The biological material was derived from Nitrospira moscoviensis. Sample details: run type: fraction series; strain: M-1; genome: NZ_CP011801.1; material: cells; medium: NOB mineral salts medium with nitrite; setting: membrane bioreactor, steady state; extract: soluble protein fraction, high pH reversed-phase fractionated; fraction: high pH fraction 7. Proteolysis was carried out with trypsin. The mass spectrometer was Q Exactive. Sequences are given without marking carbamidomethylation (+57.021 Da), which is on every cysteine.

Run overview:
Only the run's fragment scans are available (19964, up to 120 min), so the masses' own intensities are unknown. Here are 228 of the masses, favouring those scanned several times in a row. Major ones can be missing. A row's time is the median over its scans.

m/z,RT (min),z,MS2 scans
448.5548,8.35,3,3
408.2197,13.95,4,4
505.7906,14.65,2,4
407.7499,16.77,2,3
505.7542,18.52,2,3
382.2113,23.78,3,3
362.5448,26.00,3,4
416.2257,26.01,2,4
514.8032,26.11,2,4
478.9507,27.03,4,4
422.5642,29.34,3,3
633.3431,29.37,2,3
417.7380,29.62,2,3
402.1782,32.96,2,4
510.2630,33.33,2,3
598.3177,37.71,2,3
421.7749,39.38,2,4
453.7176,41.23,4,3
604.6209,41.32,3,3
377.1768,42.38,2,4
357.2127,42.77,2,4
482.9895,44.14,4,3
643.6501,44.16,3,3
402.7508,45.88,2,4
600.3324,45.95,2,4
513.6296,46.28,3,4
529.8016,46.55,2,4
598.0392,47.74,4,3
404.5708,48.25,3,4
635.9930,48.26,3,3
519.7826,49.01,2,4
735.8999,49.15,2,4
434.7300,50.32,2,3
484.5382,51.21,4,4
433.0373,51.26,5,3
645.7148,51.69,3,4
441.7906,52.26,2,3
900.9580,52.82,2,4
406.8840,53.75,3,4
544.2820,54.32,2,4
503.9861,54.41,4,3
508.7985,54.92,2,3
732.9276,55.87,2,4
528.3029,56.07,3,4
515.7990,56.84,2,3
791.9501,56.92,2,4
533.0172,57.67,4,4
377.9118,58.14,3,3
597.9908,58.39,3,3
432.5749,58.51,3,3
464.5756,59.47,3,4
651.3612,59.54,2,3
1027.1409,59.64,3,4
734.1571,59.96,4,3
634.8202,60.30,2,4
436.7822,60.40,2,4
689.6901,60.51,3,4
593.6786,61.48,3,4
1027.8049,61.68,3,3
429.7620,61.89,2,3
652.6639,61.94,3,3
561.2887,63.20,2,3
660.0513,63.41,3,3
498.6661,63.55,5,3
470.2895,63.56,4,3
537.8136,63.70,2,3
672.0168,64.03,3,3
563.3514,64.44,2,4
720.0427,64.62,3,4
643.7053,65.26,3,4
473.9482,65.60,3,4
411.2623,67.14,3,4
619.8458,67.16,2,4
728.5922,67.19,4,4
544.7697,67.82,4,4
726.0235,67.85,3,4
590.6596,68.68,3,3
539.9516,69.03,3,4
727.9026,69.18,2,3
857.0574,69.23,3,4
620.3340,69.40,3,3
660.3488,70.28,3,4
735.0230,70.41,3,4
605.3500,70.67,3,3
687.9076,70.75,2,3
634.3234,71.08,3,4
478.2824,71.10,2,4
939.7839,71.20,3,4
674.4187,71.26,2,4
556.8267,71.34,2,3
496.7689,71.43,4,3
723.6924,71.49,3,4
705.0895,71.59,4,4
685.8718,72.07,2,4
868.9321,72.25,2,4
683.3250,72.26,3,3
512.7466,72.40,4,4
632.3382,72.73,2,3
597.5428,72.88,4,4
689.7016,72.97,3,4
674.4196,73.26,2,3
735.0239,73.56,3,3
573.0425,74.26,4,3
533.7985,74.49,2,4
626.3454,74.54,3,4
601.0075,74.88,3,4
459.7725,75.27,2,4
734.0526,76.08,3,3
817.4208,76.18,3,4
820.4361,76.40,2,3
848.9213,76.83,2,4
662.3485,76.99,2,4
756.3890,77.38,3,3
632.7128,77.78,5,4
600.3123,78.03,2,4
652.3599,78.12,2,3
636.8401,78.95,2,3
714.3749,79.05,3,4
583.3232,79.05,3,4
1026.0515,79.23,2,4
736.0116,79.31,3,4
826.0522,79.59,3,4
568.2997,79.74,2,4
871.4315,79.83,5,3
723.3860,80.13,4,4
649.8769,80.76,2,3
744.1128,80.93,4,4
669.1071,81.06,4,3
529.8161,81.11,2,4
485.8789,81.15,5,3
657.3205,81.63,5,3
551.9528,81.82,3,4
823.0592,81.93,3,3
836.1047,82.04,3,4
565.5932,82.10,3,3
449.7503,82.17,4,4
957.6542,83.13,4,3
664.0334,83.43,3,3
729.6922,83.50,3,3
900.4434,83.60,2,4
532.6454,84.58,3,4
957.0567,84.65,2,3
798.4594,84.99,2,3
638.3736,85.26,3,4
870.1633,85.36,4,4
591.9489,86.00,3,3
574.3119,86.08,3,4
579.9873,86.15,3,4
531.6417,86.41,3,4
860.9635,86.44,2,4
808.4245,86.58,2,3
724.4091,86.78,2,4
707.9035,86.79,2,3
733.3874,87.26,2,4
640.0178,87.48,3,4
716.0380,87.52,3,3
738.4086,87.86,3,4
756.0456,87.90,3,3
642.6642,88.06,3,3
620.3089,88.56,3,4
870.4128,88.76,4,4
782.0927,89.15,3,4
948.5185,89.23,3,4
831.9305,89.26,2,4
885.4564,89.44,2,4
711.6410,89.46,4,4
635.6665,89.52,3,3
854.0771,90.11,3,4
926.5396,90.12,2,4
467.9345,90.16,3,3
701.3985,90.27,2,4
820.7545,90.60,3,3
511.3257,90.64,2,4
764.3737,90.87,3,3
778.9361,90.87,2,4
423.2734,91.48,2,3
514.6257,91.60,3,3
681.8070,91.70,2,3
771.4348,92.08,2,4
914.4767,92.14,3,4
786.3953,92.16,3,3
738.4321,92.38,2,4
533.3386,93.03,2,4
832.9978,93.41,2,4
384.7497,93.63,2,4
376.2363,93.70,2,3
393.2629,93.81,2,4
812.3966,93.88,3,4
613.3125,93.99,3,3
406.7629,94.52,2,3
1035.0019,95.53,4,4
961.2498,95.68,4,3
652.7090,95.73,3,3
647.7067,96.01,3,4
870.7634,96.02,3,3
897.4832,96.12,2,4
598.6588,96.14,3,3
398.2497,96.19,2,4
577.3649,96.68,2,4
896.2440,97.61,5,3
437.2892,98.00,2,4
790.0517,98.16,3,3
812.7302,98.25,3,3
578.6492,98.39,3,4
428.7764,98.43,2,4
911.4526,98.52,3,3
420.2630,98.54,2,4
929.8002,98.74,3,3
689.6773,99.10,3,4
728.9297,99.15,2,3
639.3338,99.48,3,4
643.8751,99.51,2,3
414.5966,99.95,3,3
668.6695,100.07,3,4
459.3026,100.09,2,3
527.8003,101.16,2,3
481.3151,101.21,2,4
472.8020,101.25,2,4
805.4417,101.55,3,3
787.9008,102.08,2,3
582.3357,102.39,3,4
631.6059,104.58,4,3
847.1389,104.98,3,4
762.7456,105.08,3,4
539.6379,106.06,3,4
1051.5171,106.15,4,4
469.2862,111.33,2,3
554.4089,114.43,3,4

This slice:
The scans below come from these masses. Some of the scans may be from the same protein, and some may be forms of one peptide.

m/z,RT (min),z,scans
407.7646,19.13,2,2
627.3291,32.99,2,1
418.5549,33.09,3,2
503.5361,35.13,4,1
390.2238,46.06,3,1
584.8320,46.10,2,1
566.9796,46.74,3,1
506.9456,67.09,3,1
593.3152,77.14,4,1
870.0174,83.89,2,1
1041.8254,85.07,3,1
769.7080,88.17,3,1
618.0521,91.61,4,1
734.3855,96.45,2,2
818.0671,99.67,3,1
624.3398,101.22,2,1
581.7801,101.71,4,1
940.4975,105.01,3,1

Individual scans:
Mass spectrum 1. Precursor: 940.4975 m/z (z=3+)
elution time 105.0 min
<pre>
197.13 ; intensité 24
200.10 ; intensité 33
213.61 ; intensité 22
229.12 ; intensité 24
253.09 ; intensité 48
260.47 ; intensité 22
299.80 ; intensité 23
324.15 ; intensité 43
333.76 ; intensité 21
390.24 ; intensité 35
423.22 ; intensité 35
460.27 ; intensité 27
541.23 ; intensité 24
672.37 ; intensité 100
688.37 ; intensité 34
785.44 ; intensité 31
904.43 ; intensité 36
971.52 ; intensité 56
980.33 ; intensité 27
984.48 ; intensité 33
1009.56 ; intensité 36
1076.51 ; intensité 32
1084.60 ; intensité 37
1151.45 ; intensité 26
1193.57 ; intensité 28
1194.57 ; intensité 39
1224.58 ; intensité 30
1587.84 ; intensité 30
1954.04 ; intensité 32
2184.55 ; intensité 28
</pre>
Candidate peptides:
  HDPISPEAFAQLVQQAIADLPPPYAK isolated at M+3 [60%]
  other [40%]
Source protein: Metallopeptidase family protein (NITMOv2_2262, A0A0K2GCK5), if the peptide is right
Identified fragments:
ion	m/z
y6	672.37
y7 +L	785.44
y9 +AD	971.52
y10 +I	1084.60
b2 +HD	253.09
b11	1193.57
DLPP internal	423.22
b11 M+1	1194.57

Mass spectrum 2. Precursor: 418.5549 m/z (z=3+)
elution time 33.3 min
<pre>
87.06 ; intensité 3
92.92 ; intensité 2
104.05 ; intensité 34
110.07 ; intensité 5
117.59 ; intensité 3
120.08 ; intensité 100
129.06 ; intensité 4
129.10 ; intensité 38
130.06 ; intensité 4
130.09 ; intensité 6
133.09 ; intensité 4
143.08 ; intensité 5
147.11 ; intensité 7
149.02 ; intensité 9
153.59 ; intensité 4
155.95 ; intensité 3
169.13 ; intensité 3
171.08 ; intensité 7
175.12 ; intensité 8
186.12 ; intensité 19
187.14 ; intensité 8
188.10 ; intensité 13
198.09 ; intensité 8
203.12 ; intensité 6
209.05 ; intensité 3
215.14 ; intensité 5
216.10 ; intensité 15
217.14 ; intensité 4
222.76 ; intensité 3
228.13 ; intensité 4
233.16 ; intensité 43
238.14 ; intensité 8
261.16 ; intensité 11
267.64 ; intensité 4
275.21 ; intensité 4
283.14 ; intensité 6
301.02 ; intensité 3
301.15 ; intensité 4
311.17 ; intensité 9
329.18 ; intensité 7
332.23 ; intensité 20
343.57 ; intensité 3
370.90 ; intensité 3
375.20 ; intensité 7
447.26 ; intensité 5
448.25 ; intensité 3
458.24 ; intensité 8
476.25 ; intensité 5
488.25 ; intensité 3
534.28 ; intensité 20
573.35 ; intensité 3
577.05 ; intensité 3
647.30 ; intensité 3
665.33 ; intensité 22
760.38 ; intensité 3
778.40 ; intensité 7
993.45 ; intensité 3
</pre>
Candidate peptides:
  FINTLMSDGKK [99%]
Source protein: Small ribosomal subunit protein uS7 (rpsG, A0A0K2G9L3)
Identified fragments:
ion	m/z
y1 +K	147.11
y2 +K	275.21
y3 +G	332.23
y4 +D	447.26
y5 +S	534.28
y5(2+)	267.64
y6 +M	665.33
y7 +L	778.40
b2 +FI	261.16
b3 +N	375.20
b4 +T	476.25
y1-H2O	129.10
y1-NH3	130.09
y9-H2O(2+)	488.25
b4-H2O	458.24
a2	233.16
GK internal	186.12
TL-CO internal	187.14
NT-CO internal	188.10
NT-H2O internal	198.09
TL internal	215.14
NT internal	216.10
IN internal	228.13
DGK internal	301.15
INT-H2O internal	311.17
INT internal	329.18
immonium N	87.06
immonium M	104.05
immonium F	120.08

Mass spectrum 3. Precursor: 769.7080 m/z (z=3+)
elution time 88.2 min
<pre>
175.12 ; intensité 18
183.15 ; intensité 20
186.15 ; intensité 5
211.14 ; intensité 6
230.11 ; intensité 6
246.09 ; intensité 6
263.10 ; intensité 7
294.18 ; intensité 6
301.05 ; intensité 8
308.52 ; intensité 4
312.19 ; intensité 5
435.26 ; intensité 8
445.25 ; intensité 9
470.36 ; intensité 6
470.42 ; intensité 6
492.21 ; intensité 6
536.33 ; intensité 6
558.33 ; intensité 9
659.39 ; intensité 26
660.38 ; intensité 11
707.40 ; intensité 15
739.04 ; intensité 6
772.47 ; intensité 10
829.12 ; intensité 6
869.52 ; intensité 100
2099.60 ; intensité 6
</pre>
Candidate peptides:
  MNWNNTQFDSSLPITIQAAR [90%]
Source protein: Protein argonaute (NITMOv2_3729, A0A0K2GGQ5)
Identified fragments:
ion	m/z
y1 +R	175.12
y4 +QAA	445.25
y5 +I	558.33
y7 +IT	772.47
y8 +P	869.52
y8(2+)	435.26
b2 +MN	246.09
LP-CO internal	183.15
LP internal	211.14
TQ internal	230.11
FD internal	263.10
PIT-H2O internal	294.18
PIT internal	312.19
TQFD internal	492.21

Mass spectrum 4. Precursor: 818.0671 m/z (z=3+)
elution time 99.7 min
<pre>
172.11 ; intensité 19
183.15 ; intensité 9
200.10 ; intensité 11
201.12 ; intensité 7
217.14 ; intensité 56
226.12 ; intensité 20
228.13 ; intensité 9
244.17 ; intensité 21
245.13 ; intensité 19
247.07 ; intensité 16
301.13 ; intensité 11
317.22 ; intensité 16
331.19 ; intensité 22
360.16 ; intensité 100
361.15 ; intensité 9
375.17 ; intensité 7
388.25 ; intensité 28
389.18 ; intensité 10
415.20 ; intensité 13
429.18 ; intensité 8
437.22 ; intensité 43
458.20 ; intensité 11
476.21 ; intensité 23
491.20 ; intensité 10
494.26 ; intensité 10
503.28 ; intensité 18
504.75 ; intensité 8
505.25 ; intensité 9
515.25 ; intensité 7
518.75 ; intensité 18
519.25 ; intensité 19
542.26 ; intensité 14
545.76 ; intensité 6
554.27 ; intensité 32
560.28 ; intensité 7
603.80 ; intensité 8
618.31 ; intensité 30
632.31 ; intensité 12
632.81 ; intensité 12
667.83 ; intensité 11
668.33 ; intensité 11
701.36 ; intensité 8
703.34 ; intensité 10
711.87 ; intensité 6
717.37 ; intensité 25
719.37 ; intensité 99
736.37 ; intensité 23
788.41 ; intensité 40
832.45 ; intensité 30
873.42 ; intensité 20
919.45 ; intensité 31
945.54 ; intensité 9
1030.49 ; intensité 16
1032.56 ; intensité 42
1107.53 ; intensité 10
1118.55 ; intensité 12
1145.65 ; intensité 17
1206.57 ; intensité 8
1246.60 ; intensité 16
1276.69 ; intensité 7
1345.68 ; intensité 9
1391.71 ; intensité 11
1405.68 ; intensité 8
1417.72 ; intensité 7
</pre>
Candidate peptides:
  KMDTFIHYAVGAAQMAVDDAGLK [99%]
Source protein: 3-oxoacyl-[acyl-carrier-protein] synthase 2 (fabF, A0A0K2G906)
Identified fragments:
ion	m/z
y3 +GLK	317.22
y4 +A	388.25
y5 +D	503.28
y6 +D	618.31
y7 +V	717.37
y8 +A	788.41
y9 +M	919.45
y11 +AQ	1118.55
y13 +GA	1246.60
y14 +V	1345.68
b3 +KMD	375.17
b4 +T	476.21
b6 +FI	736.37
b7 +H	873.42
b7(2+)	437.22
b8(2+) +Y	518.75
b9 +A	1107.53
b9(2+)	554.27
b10(2+) +V	603.80
b11(2+) +G	632.31
b12(2+) +A	667.83
b13 +A	1405.68
b13(2+)	703.34
y10-NH3	1030.49
y10-H2O(2+)	515.25
b4-H2O	458.20
b9-NH3(2+)	545.76
AQ internal	200.10
AVG internal	228.13
MD internal	247.07
HY internal	301.13
b8(2+) M+1	519.25
b11(2+) M+1	632.81
b12(2+) M+1	668.33

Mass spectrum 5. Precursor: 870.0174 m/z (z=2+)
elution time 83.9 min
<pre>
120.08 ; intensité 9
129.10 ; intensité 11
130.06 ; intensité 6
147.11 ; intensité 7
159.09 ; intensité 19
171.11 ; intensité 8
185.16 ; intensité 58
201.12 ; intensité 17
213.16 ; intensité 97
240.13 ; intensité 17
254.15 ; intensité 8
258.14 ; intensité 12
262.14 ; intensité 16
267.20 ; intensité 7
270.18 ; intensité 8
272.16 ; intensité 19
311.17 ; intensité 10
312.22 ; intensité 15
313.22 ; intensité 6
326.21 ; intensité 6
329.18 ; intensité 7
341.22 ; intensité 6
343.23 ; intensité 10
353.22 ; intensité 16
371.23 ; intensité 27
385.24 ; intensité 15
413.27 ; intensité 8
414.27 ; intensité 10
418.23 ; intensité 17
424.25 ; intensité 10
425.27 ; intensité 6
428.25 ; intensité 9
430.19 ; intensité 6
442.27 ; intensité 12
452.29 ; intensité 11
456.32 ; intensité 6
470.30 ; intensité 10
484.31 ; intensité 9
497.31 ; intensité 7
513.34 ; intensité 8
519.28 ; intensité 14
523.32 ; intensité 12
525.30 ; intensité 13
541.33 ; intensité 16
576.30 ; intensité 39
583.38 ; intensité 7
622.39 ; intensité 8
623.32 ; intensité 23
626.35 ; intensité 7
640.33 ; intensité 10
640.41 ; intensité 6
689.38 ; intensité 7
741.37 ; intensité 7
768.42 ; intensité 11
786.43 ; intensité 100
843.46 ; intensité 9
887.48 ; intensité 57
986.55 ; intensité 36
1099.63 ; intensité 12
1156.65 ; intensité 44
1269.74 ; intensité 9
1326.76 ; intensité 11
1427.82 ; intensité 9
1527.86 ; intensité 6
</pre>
Candidate peptides:
  IVVTGLGLVTPLGTGVDK [99%]
Source protein: 3-oxoacyl-[acyl-carrier-protein] synthase 2 (fabF, A0A0K2G906)
Identified fragments:
ion	m/z
y1 +K	147.11
y2 +D	262.14
y4 +GV	418.23
y5 +T	519.28
y6 +G	576.30
y7 +L	689.38
y8 +P	786.43
y9 +T	887.48
y10 +V	986.55
y11 +L	1099.63
y12 +G	1156.65
y13 +L	1269.74
y14 +G	1326.76
y15 +T	1427.82
b2 +IV	213.16
b3 +V	312.22
b4 +T	413.27
b5 +G	470.30
b6 +L	583.38
y1-H2O	129.10
y8-H2O	768.42
b5-H2O	452.29
b7-H2O	622.39
a2	185.16
GL internal	171.11
VT internal	201.12
VTG-H2O internal	240.13
TGL-H2O internal	254.15
VTG internal	258.14
GLV internal	270.18
TGL internal	272.16
TGLG internal	329.18
VTGL internal	371.23
PLGTGV internal	525.30

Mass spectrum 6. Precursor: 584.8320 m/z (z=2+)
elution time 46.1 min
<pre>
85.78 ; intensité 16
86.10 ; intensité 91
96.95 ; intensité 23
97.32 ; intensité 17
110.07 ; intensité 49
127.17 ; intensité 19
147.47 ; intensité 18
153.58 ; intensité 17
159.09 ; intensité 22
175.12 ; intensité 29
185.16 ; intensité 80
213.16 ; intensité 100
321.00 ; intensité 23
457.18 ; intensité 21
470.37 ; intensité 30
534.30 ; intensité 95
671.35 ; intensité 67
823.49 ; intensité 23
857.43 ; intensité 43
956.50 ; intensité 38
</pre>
Candidate peptides:
  LVVWHPYVR [99%]
Source protein: Uncharacterized protein (NITMOv2_3986, A0A0K2GHD6)
Identified fragments:
ion	m/z
y1 +R	175.12
y4 +PYV	534.30
y5 +H	671.35
y6 +W	857.43
y7 +V	956.50
b2 +LV	213.16
a2	185.16
immonium L/I	86.10
immonium H	110.07
immonium W	159.09

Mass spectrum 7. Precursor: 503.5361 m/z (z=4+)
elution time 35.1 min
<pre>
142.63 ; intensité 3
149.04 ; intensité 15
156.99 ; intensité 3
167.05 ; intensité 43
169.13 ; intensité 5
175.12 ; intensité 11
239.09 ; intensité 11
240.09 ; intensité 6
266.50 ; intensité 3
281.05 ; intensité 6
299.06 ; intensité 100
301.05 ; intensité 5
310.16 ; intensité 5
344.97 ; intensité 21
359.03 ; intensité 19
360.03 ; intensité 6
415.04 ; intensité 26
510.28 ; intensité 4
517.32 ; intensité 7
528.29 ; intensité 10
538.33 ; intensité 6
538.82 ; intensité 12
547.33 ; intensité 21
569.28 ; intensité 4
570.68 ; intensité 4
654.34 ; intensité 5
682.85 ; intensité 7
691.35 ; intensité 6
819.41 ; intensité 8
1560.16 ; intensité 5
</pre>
Candidate peptides:
  RVGGASYQVPVEIRPARR [90%]
Source protein: Small ribosomal subunit protein uS7 (rpsG, A0A0K2G9L3)
Identified fragments:
ion	m/z
y1 +R	175.12
y9(2+)	547.33
b6	528.29
b7 +Y	691.35
b8 +Q	819.41
y9-H2O(2+)	538.33
y9-NH3(2+)	538.82
b6-H2O	510.28

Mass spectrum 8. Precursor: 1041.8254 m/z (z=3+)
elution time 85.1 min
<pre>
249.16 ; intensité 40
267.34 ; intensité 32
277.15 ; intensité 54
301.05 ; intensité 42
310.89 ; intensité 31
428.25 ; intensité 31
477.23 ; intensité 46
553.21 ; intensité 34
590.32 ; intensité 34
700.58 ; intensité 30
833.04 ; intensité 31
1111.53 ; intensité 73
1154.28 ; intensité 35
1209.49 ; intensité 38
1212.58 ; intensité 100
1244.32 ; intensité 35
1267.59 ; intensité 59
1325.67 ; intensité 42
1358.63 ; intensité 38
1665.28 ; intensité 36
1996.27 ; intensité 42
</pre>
Candidate peptides:
  IYAELIGYGMNSDAYHITAPPEEGEGAVR [60%]
  other [40%]
Source protein: 3-oxoacyl-[acyl-carrier-protein] synthase 2 (fabF, A0A0K2G906), if the peptide is right
Identified fragments:
ion	m/z
y12	1212.58
y13 +I	1325.67
y24(2+)	1267.59
b2 +IY	277.15
b4 +AE	477.23
b5 +L	590.32
b10	1111.53
a2	249.16

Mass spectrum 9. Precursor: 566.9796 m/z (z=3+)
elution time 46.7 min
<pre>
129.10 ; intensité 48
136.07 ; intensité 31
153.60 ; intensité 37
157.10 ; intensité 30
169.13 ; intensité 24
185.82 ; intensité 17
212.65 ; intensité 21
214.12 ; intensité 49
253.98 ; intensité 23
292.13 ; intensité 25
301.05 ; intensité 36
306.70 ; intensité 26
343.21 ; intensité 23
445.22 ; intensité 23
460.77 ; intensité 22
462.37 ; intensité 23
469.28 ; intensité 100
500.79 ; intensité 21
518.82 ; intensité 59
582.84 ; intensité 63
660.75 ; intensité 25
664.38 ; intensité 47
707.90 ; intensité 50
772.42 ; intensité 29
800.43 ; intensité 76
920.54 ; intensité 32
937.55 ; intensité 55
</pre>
Candidate peptides:
  VGGASYQVPVEIRPAR [99%]
Source protein: Small ribosomal subunit protein uS7 (rpsG, A0A0K2G9L3)
Identified fragments:
ion	m/z
y3 +PAR	343.21
y5(2+) +IR	306.70
y8 +PVE	937.55
y8(2+)	469.28
y9(2+) +V	518.82
y10(2+) +Q	582.84
y11(2+) +Y	664.38
y15(2+)	800.43
b2 +VG	157.10
b3 +G	214.12
a2	129.10
YQ internal	292.13
immonium Y	136.07

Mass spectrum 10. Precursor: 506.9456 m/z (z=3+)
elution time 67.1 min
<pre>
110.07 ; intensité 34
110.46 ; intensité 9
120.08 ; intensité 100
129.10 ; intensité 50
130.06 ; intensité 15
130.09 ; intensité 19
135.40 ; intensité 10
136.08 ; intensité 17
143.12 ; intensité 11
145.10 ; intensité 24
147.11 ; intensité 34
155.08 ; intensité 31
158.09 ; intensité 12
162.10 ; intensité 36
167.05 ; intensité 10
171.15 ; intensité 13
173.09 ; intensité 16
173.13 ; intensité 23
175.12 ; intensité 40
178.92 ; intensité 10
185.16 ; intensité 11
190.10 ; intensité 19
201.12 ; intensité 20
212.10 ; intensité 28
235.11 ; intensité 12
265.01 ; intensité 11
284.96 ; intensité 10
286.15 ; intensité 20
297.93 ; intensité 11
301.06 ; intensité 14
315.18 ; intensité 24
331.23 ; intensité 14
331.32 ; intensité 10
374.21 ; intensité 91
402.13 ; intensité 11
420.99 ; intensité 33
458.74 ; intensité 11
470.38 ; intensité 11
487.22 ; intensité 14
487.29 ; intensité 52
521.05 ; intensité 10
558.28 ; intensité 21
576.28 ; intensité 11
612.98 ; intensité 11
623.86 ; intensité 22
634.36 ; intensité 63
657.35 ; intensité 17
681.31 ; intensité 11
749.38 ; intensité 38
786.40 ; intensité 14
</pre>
Candidate peptides:
  VTKNDVLDFIAQR [99%]
Source protein: Dihydrolipoamide acetyltransferase component of pyruvate dehydrogenase complex (NITMOv2_0058, A0A0K2G6E4)
Identified fragments:
ion	m/z
y1 +R	175.12
y3 +AQ	374.21
y4 +I	487.29
y5 +F	634.36
y6 +D	749.38
b2 +VT	201.12
b5 +KND	558.28
b6 +V	657.35
y1-NH3	158.09
y2-NH3	286.15
a2	173.13
immonium F	120.08

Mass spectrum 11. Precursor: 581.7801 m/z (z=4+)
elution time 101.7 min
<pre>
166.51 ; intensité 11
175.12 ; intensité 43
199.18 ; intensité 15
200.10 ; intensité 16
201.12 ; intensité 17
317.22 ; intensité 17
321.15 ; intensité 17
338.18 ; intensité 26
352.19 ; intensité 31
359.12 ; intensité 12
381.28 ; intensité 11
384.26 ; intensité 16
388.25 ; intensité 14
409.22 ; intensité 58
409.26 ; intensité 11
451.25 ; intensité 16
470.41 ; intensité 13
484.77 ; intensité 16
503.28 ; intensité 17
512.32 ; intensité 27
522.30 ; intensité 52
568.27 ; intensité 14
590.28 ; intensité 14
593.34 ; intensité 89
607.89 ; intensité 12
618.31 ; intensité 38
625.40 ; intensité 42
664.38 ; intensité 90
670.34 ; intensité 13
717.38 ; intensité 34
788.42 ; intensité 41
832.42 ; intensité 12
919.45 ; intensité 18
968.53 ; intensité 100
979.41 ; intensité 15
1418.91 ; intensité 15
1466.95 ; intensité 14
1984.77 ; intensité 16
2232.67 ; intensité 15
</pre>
Compared with scan 4, this peptide measures about 128.09 Da lighter. The peaks in common include that scan's y3, y4, y5, y6, y7, y8 and y9. Shifted by that mass, divided by the ion's charge: that scan's b11(2+) to 568.27 (b10(2+) here).
Candidate peptides:
  MDTFIHYAVGAAQMAVDDAGLK [90%]
Source protein: 3-oxoacyl-[acyl-carrier-protein] synthase 2 (fabF, A0A0K2G906)
Identified fragments:
ion	m/z
y3 +GLK	317.22
y4 +A	388.25
y5 +D	503.28
y6 +D	618.31
y7 +V	717.38
y8 +A	788.42
y9 +M	919.45
b10(2+)	568.27
Likely also present: KGVVQILDDLAALAYR, charge 3, m/z 582.34; its peaks: y1 175.12, y2 338.18, y3 409.22, b5 512.32, y4 522.30, y5 593.34, b6 625.40, y6 664.38, b9 968.53

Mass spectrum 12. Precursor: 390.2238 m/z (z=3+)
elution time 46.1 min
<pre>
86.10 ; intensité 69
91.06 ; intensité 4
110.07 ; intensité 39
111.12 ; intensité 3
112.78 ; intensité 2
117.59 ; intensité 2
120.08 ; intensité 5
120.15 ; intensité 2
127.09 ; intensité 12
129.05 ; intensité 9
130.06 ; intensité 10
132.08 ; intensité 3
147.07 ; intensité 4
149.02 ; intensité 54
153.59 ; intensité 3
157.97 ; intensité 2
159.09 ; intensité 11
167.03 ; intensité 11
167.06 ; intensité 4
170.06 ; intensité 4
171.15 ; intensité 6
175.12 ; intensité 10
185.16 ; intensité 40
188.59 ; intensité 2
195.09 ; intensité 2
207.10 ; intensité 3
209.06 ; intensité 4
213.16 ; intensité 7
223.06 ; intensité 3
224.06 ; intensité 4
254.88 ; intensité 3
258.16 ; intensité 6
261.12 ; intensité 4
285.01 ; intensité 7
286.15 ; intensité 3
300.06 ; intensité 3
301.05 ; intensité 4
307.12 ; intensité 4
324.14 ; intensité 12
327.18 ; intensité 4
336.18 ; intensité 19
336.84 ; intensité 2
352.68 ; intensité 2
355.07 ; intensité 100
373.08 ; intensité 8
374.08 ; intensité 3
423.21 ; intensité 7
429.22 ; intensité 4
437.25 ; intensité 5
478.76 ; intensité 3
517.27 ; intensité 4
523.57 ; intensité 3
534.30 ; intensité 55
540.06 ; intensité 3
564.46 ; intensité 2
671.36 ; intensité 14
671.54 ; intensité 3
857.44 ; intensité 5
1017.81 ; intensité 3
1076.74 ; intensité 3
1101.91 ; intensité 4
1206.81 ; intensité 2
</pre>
The same neutral mass as scan 6, in a different charge state and at about the same time. Recurring here: that scan's b2, y1, y4, y5 and y6.
Candidate peptides:
  LVVWHPYVR [99%]
Source protein: Uncharacterized protein (NITMOv2_3986, A0A0K2GHD6)
Identified fragments:
ion	m/z
y1 +R	175.12
y3 +YV	437.25
y4 +P	534.30
y5 +H	671.36
y5(2+)	336.18
y6 +W	857.44
y6(2+)	429.22
y7(2+) +V	478.76
b2 +LV	213.16
y4-NH3	517.27
a2	185.16
VW-CO internal	258.16
PY internal	261.12
VW internal	286.15
WH internal	324.14
VWH internal	423.21
immonium L/I	86.10
immonium H	110.07
immonium W	159.09

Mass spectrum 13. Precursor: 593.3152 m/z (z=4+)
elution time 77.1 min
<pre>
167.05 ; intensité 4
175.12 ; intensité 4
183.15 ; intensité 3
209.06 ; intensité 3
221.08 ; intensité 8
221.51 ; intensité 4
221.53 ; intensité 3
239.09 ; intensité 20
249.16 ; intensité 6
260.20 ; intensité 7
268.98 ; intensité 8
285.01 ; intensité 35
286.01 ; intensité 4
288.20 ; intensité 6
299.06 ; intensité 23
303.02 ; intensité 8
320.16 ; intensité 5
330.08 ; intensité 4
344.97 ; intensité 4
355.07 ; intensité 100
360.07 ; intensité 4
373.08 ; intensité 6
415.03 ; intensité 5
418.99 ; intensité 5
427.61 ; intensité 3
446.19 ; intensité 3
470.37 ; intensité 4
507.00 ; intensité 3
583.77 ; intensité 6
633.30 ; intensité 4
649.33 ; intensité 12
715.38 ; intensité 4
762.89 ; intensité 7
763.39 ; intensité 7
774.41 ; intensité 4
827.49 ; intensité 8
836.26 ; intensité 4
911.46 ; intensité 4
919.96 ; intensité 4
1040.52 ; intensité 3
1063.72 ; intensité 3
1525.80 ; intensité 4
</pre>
Candidate peptides:
  VGVYIGSGIGGLGSIEHYHDVLK [90%]
Source protein: 3-oxoacyl-[acyl-carrier-protein] synthase 2 (fabF, A0A0K2G906)
Identified fragments:
ion	m/z
y2 +LK	260.20
y6	774.41
y7 +H	911.46
y8 +E	1040.52
y11(2+) +GSI	649.33
y14(2+) +GGL	762.89
y18(2+)	919.96
b8-H2O	715.38
y14(2+) M+1	763.39

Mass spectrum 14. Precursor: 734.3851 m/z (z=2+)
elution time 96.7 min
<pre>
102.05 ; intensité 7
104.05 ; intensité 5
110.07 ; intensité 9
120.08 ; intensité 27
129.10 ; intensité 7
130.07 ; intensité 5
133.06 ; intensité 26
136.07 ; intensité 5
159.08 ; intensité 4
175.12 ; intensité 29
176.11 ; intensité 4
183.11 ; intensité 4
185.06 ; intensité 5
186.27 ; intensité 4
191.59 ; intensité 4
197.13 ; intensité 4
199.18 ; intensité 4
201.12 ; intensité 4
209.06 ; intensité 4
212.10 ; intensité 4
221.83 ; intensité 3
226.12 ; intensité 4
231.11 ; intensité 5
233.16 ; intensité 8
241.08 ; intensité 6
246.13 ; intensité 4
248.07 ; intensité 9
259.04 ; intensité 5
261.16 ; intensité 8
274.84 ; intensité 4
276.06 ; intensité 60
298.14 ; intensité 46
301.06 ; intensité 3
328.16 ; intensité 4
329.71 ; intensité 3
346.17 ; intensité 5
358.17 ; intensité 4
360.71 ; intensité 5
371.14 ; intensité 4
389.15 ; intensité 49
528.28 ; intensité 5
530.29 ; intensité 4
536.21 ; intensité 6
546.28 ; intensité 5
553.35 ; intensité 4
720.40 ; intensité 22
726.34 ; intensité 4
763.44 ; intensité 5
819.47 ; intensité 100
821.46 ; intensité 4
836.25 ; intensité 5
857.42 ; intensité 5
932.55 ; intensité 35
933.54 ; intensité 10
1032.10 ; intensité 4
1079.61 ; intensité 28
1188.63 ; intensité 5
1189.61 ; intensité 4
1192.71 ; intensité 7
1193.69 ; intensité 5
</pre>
Candidate peptides:
  DCLFLPFTTVVR [90%]
Source protein: Uncharacterized protein (NITMOv2_3986, A0A0K2GHD6)
Identified fragments:
ion	m/z
y1 +R	175.12
y7	819.47
y8 +L	932.55
y9 +F	1079.61
y10 +L	1192.71
b2 +DC	276.06
b3 +L	389.15
b4 +F	536.21
b3-H2O	371.14
a2	248.07
TV-H2O internal	183.11
TV internal	201.12
LF-CO internal	233.16
LF internal	261.16
PFT-H2O internal	328.16
PFT internal	346.17
immonium F	120.08

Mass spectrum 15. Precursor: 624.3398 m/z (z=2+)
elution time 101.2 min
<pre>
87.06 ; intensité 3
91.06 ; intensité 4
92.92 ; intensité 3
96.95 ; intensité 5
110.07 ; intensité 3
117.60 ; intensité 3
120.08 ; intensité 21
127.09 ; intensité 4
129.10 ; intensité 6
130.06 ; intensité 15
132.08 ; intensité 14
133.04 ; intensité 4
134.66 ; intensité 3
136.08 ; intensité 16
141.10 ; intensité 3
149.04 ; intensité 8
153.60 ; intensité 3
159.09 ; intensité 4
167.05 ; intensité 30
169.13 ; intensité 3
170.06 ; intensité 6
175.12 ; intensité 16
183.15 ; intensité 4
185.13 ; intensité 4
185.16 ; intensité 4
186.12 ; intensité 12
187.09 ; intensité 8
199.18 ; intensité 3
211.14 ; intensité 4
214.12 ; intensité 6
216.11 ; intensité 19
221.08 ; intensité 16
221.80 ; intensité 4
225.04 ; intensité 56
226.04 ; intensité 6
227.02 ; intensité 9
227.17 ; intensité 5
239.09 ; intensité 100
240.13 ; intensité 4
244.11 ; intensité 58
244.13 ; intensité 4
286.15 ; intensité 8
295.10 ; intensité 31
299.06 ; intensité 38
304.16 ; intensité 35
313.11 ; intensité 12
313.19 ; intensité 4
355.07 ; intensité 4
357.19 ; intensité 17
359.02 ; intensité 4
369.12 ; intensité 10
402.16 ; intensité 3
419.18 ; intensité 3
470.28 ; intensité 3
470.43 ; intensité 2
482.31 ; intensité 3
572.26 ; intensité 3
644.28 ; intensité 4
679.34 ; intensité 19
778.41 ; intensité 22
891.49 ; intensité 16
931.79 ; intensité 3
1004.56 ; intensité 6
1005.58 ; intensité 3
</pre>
Candidate peptides:
  GWLLVFLDER [99%]
Source protein: Uncharacterized protein (NITMOv2_3422, A0A0K2GG25)
Identified fragments:
ion	m/z
y1 +R	175.12
y2 +E	304.16
y3 +D	419.18
y5 +FL	679.34
y6 +V	778.41
y7 +L	891.49
b2 +GW	244.11
b3 +L	357.19
b4 +L	470.28
y2-H2O	286.15
y3-NH3	402.16
a2	216.11
immonium F	120.08
immonium W	159.09

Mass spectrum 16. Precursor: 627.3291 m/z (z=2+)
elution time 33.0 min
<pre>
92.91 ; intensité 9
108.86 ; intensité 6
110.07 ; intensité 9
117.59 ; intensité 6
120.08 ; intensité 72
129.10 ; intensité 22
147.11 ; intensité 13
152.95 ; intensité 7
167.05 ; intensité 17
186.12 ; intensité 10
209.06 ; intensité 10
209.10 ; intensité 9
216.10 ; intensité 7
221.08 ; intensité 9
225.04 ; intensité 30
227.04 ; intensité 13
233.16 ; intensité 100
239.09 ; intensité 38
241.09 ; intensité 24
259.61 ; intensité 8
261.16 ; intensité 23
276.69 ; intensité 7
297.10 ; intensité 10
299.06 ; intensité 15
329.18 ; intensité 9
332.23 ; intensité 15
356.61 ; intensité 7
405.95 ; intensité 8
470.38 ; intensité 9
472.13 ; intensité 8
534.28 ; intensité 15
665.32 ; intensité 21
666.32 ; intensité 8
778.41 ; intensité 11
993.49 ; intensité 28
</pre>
Same neutral mass as scan 2, in a different charge state and at about the same time. The peaks in common include that scan's b2, y1, y3, y5, y6 and y7.
Candidate peptides:
  FINTLMSDGKK [99%]
Source protein: Small ribosomal subunit protein uS7 (rpsG, A0A0K2G9L3)
Identified fragments:
ion	m/z
y1 +K	147.11
y3 +GK	332.23
y5 +SD	534.28
y6 +M	665.32
y7 +L	778.41
y9 +NT	993.49
b2 +FI	261.16
y1-H2O	129.10
a2	233.16
GK internal	186.12
NT internal	216.10
INT internal	329.18
immonium F	120.08

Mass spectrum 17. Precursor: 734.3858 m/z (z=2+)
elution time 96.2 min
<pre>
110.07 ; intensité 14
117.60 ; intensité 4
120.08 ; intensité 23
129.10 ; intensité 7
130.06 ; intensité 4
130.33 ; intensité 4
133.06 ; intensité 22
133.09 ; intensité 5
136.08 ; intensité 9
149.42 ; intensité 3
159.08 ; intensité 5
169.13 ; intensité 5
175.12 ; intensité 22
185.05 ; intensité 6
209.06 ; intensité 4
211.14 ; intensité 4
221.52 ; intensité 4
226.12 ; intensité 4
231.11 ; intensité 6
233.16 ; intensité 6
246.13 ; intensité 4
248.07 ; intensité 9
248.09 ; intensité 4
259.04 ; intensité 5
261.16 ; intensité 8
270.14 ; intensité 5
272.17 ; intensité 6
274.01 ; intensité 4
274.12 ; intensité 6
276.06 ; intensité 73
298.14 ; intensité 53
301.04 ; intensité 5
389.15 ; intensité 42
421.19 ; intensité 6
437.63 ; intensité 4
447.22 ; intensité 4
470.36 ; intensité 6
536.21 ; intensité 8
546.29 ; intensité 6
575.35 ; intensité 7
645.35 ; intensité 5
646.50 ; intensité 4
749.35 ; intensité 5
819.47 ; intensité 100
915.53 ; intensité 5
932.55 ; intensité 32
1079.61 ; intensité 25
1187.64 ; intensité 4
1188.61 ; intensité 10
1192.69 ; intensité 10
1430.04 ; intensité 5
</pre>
Same precursor as scan 14 and at about the same time. Shared peaks include scan 14's b2, b3, b4, y1, y7, y8, y9 and y10.
Candidate peptides:
  DCLFLPFTTVVR [99%]
Source protein: Uncharacterized protein (NITMOv2_3986, A0A0K2GHD6)
Identified fragments:
ion	m/z
y1 +R	175.12
y5	575.35
y7 +PF	819.47
y8 +L	932.55
y9 +F	1079.61
y10 +L	1192.69
b2 +DC	276.06
b3 +L	389.15
b4 +F	536.21
y8-NH3	915.53
a2	248.07
LP internal	211.14
LF-CO internal	233.16
CL-CO internal	246.13
LF internal	261.16
CL internal	274.12
CLF internal	421.19
PFTT internal	447.22
PFTTV internal	546.29
immonium F	120.08

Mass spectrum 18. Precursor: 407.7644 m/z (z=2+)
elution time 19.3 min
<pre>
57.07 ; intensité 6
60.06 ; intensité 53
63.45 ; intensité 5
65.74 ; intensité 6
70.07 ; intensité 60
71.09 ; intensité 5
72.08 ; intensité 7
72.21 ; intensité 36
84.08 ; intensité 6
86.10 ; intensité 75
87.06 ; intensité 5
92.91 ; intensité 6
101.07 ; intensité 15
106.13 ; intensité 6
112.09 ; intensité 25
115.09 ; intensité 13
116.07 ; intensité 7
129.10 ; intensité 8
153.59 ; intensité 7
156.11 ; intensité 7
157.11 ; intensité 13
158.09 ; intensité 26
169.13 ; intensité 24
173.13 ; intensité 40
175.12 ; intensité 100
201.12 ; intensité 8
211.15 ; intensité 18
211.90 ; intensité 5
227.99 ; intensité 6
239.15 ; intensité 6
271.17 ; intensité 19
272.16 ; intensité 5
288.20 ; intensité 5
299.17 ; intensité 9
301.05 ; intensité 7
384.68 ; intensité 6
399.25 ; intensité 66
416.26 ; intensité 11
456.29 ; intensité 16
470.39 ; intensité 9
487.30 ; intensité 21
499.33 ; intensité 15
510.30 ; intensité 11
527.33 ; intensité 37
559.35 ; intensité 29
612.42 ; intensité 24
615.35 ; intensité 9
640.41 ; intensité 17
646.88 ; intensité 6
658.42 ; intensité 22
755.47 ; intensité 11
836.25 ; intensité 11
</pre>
Candidate peptides:
  RVSLALR [98%]
Source protein: Small ribosomal subunit protein uS7 (rpsG, A0A0K2G9L3)
Identified fragments:
ion	m/z
y1 +R	175.12
y2 +L	288.20
y5 +SLA	559.35
y6 +V	658.42
b4	456.29
b5 +A	527.33
b6 +L	640.41
y1-H2O	157.11
y1-NH3	158.09
y2-NH3	271.17
b2-NH3	239.15
b5-NH3	510.30
a5	499.33
prec-NH3(2+)	399.25
SL-CO internal	173.13
SL internal	201.12
immonium V	72.08
immonium L/I	86.10
immonium R-NH3	112.09

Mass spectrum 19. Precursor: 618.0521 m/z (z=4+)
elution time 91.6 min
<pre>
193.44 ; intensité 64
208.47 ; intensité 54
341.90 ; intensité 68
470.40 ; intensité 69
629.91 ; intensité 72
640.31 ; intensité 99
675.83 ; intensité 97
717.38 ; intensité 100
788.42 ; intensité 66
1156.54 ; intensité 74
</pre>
Candidate peptides:
  KM(ox)DTFIHYAVGAAQMAVDDAGLK isolated at M+1 [60%]
  other [40%]
Source protein: 3-oxoacyl-[acyl-carrier-protein] synthase 2 (fabF, A0A0K2G906), if the peptide is right
Identified fragments:
ion	m/z
y7	717.38
y8 +A	788.42
b11(2+)	640.31
b12(2+) +A	675.83

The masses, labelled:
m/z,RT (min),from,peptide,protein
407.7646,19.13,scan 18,RVSLALR,rpsG
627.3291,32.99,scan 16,FINTLMSDGKK,rpsG
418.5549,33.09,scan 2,FINTLMSDGKK,rpsG
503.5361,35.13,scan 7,RVGGASYQVPVEIRPARR,rpsG
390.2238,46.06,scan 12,LVVWHPYVR,Uncharacterized protein (A0A0K2GHD6)
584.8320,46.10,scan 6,LVVWHPYVR,Uncharacterized protein (A0A0K2GHD6)
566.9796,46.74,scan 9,VGGASYQVPVEIRPAR,rpsG
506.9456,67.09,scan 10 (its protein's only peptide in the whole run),VTKNDVLDFIAQR,Dihydrolipoamide acetyltransferase component of pyruvate dehydrogenase complex (A0A0K2G6E4) (rests on one peptide)
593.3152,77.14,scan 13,VGVYIGSGIGGLGSIEHYHDVLK,fabF
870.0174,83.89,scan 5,IVVTGLGLVTPLGTGVDK,fabF
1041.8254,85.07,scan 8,IYAELIGYGMNSDAYHITAPPEEGEGAVR (uncertain),"fabF, if the peptide is right"
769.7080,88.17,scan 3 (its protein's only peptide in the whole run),MNWNNTQFDSSLPITIQAAR,Protein argonaute (A0A0K2GGQ5) (rests on one peptide)
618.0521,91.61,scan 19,KM(ox)DTFIHYAVGAAQMAVDDAGLK isolated at M+1 (uncertain),"fabF, if the peptide is right"
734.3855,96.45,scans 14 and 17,DCLFLPFTTVVR,Uncharacterized protein (A0A0K2GHD6)
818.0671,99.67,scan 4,KMDTFIHYAVGAAQMAVDDAGLK,fabF
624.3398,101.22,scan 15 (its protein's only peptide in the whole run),GWLLVFLDER,Uncharacterized protein (A0A0K2GG25) (rests on one peptide)
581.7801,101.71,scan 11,MDTFIHYAVGAAQMAVDDAGLK,fabF
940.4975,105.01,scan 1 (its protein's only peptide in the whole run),HDPISPEAFAQLVQQAIADLPPPYAK isolated at M+3 (uncertain),"Metallopeptidase family protein (A0A0K2GCK5), if the peptide is right (rests on one peptide)"

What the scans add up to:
- Scans 2, 7, 9, 16 and 18: 4 peptides of Small ribosomal subunit protein uS7 (rpsG, A0A0K2G9L3). These scans cover residues 26-36 and 79-102 of its 156 residues.
- Scans 4, 5, 11 and 13: 4 peptides of 3-oxoacyl-[acyl-carrier-protein] synthase 2 (fabF, A0A0K2G906). These scans cover residues 9-26, 73-95 and 104-126 of its 416 residues. Scans 8 and 19 may belong here too.
- Scans 6, 12, 14 and 17: 2 peptides of Uncharacterized protein (NITMOv2_3986, A0A0K2GHD6). These scans cover residues 111-122 and 241-249 of its 309 residues.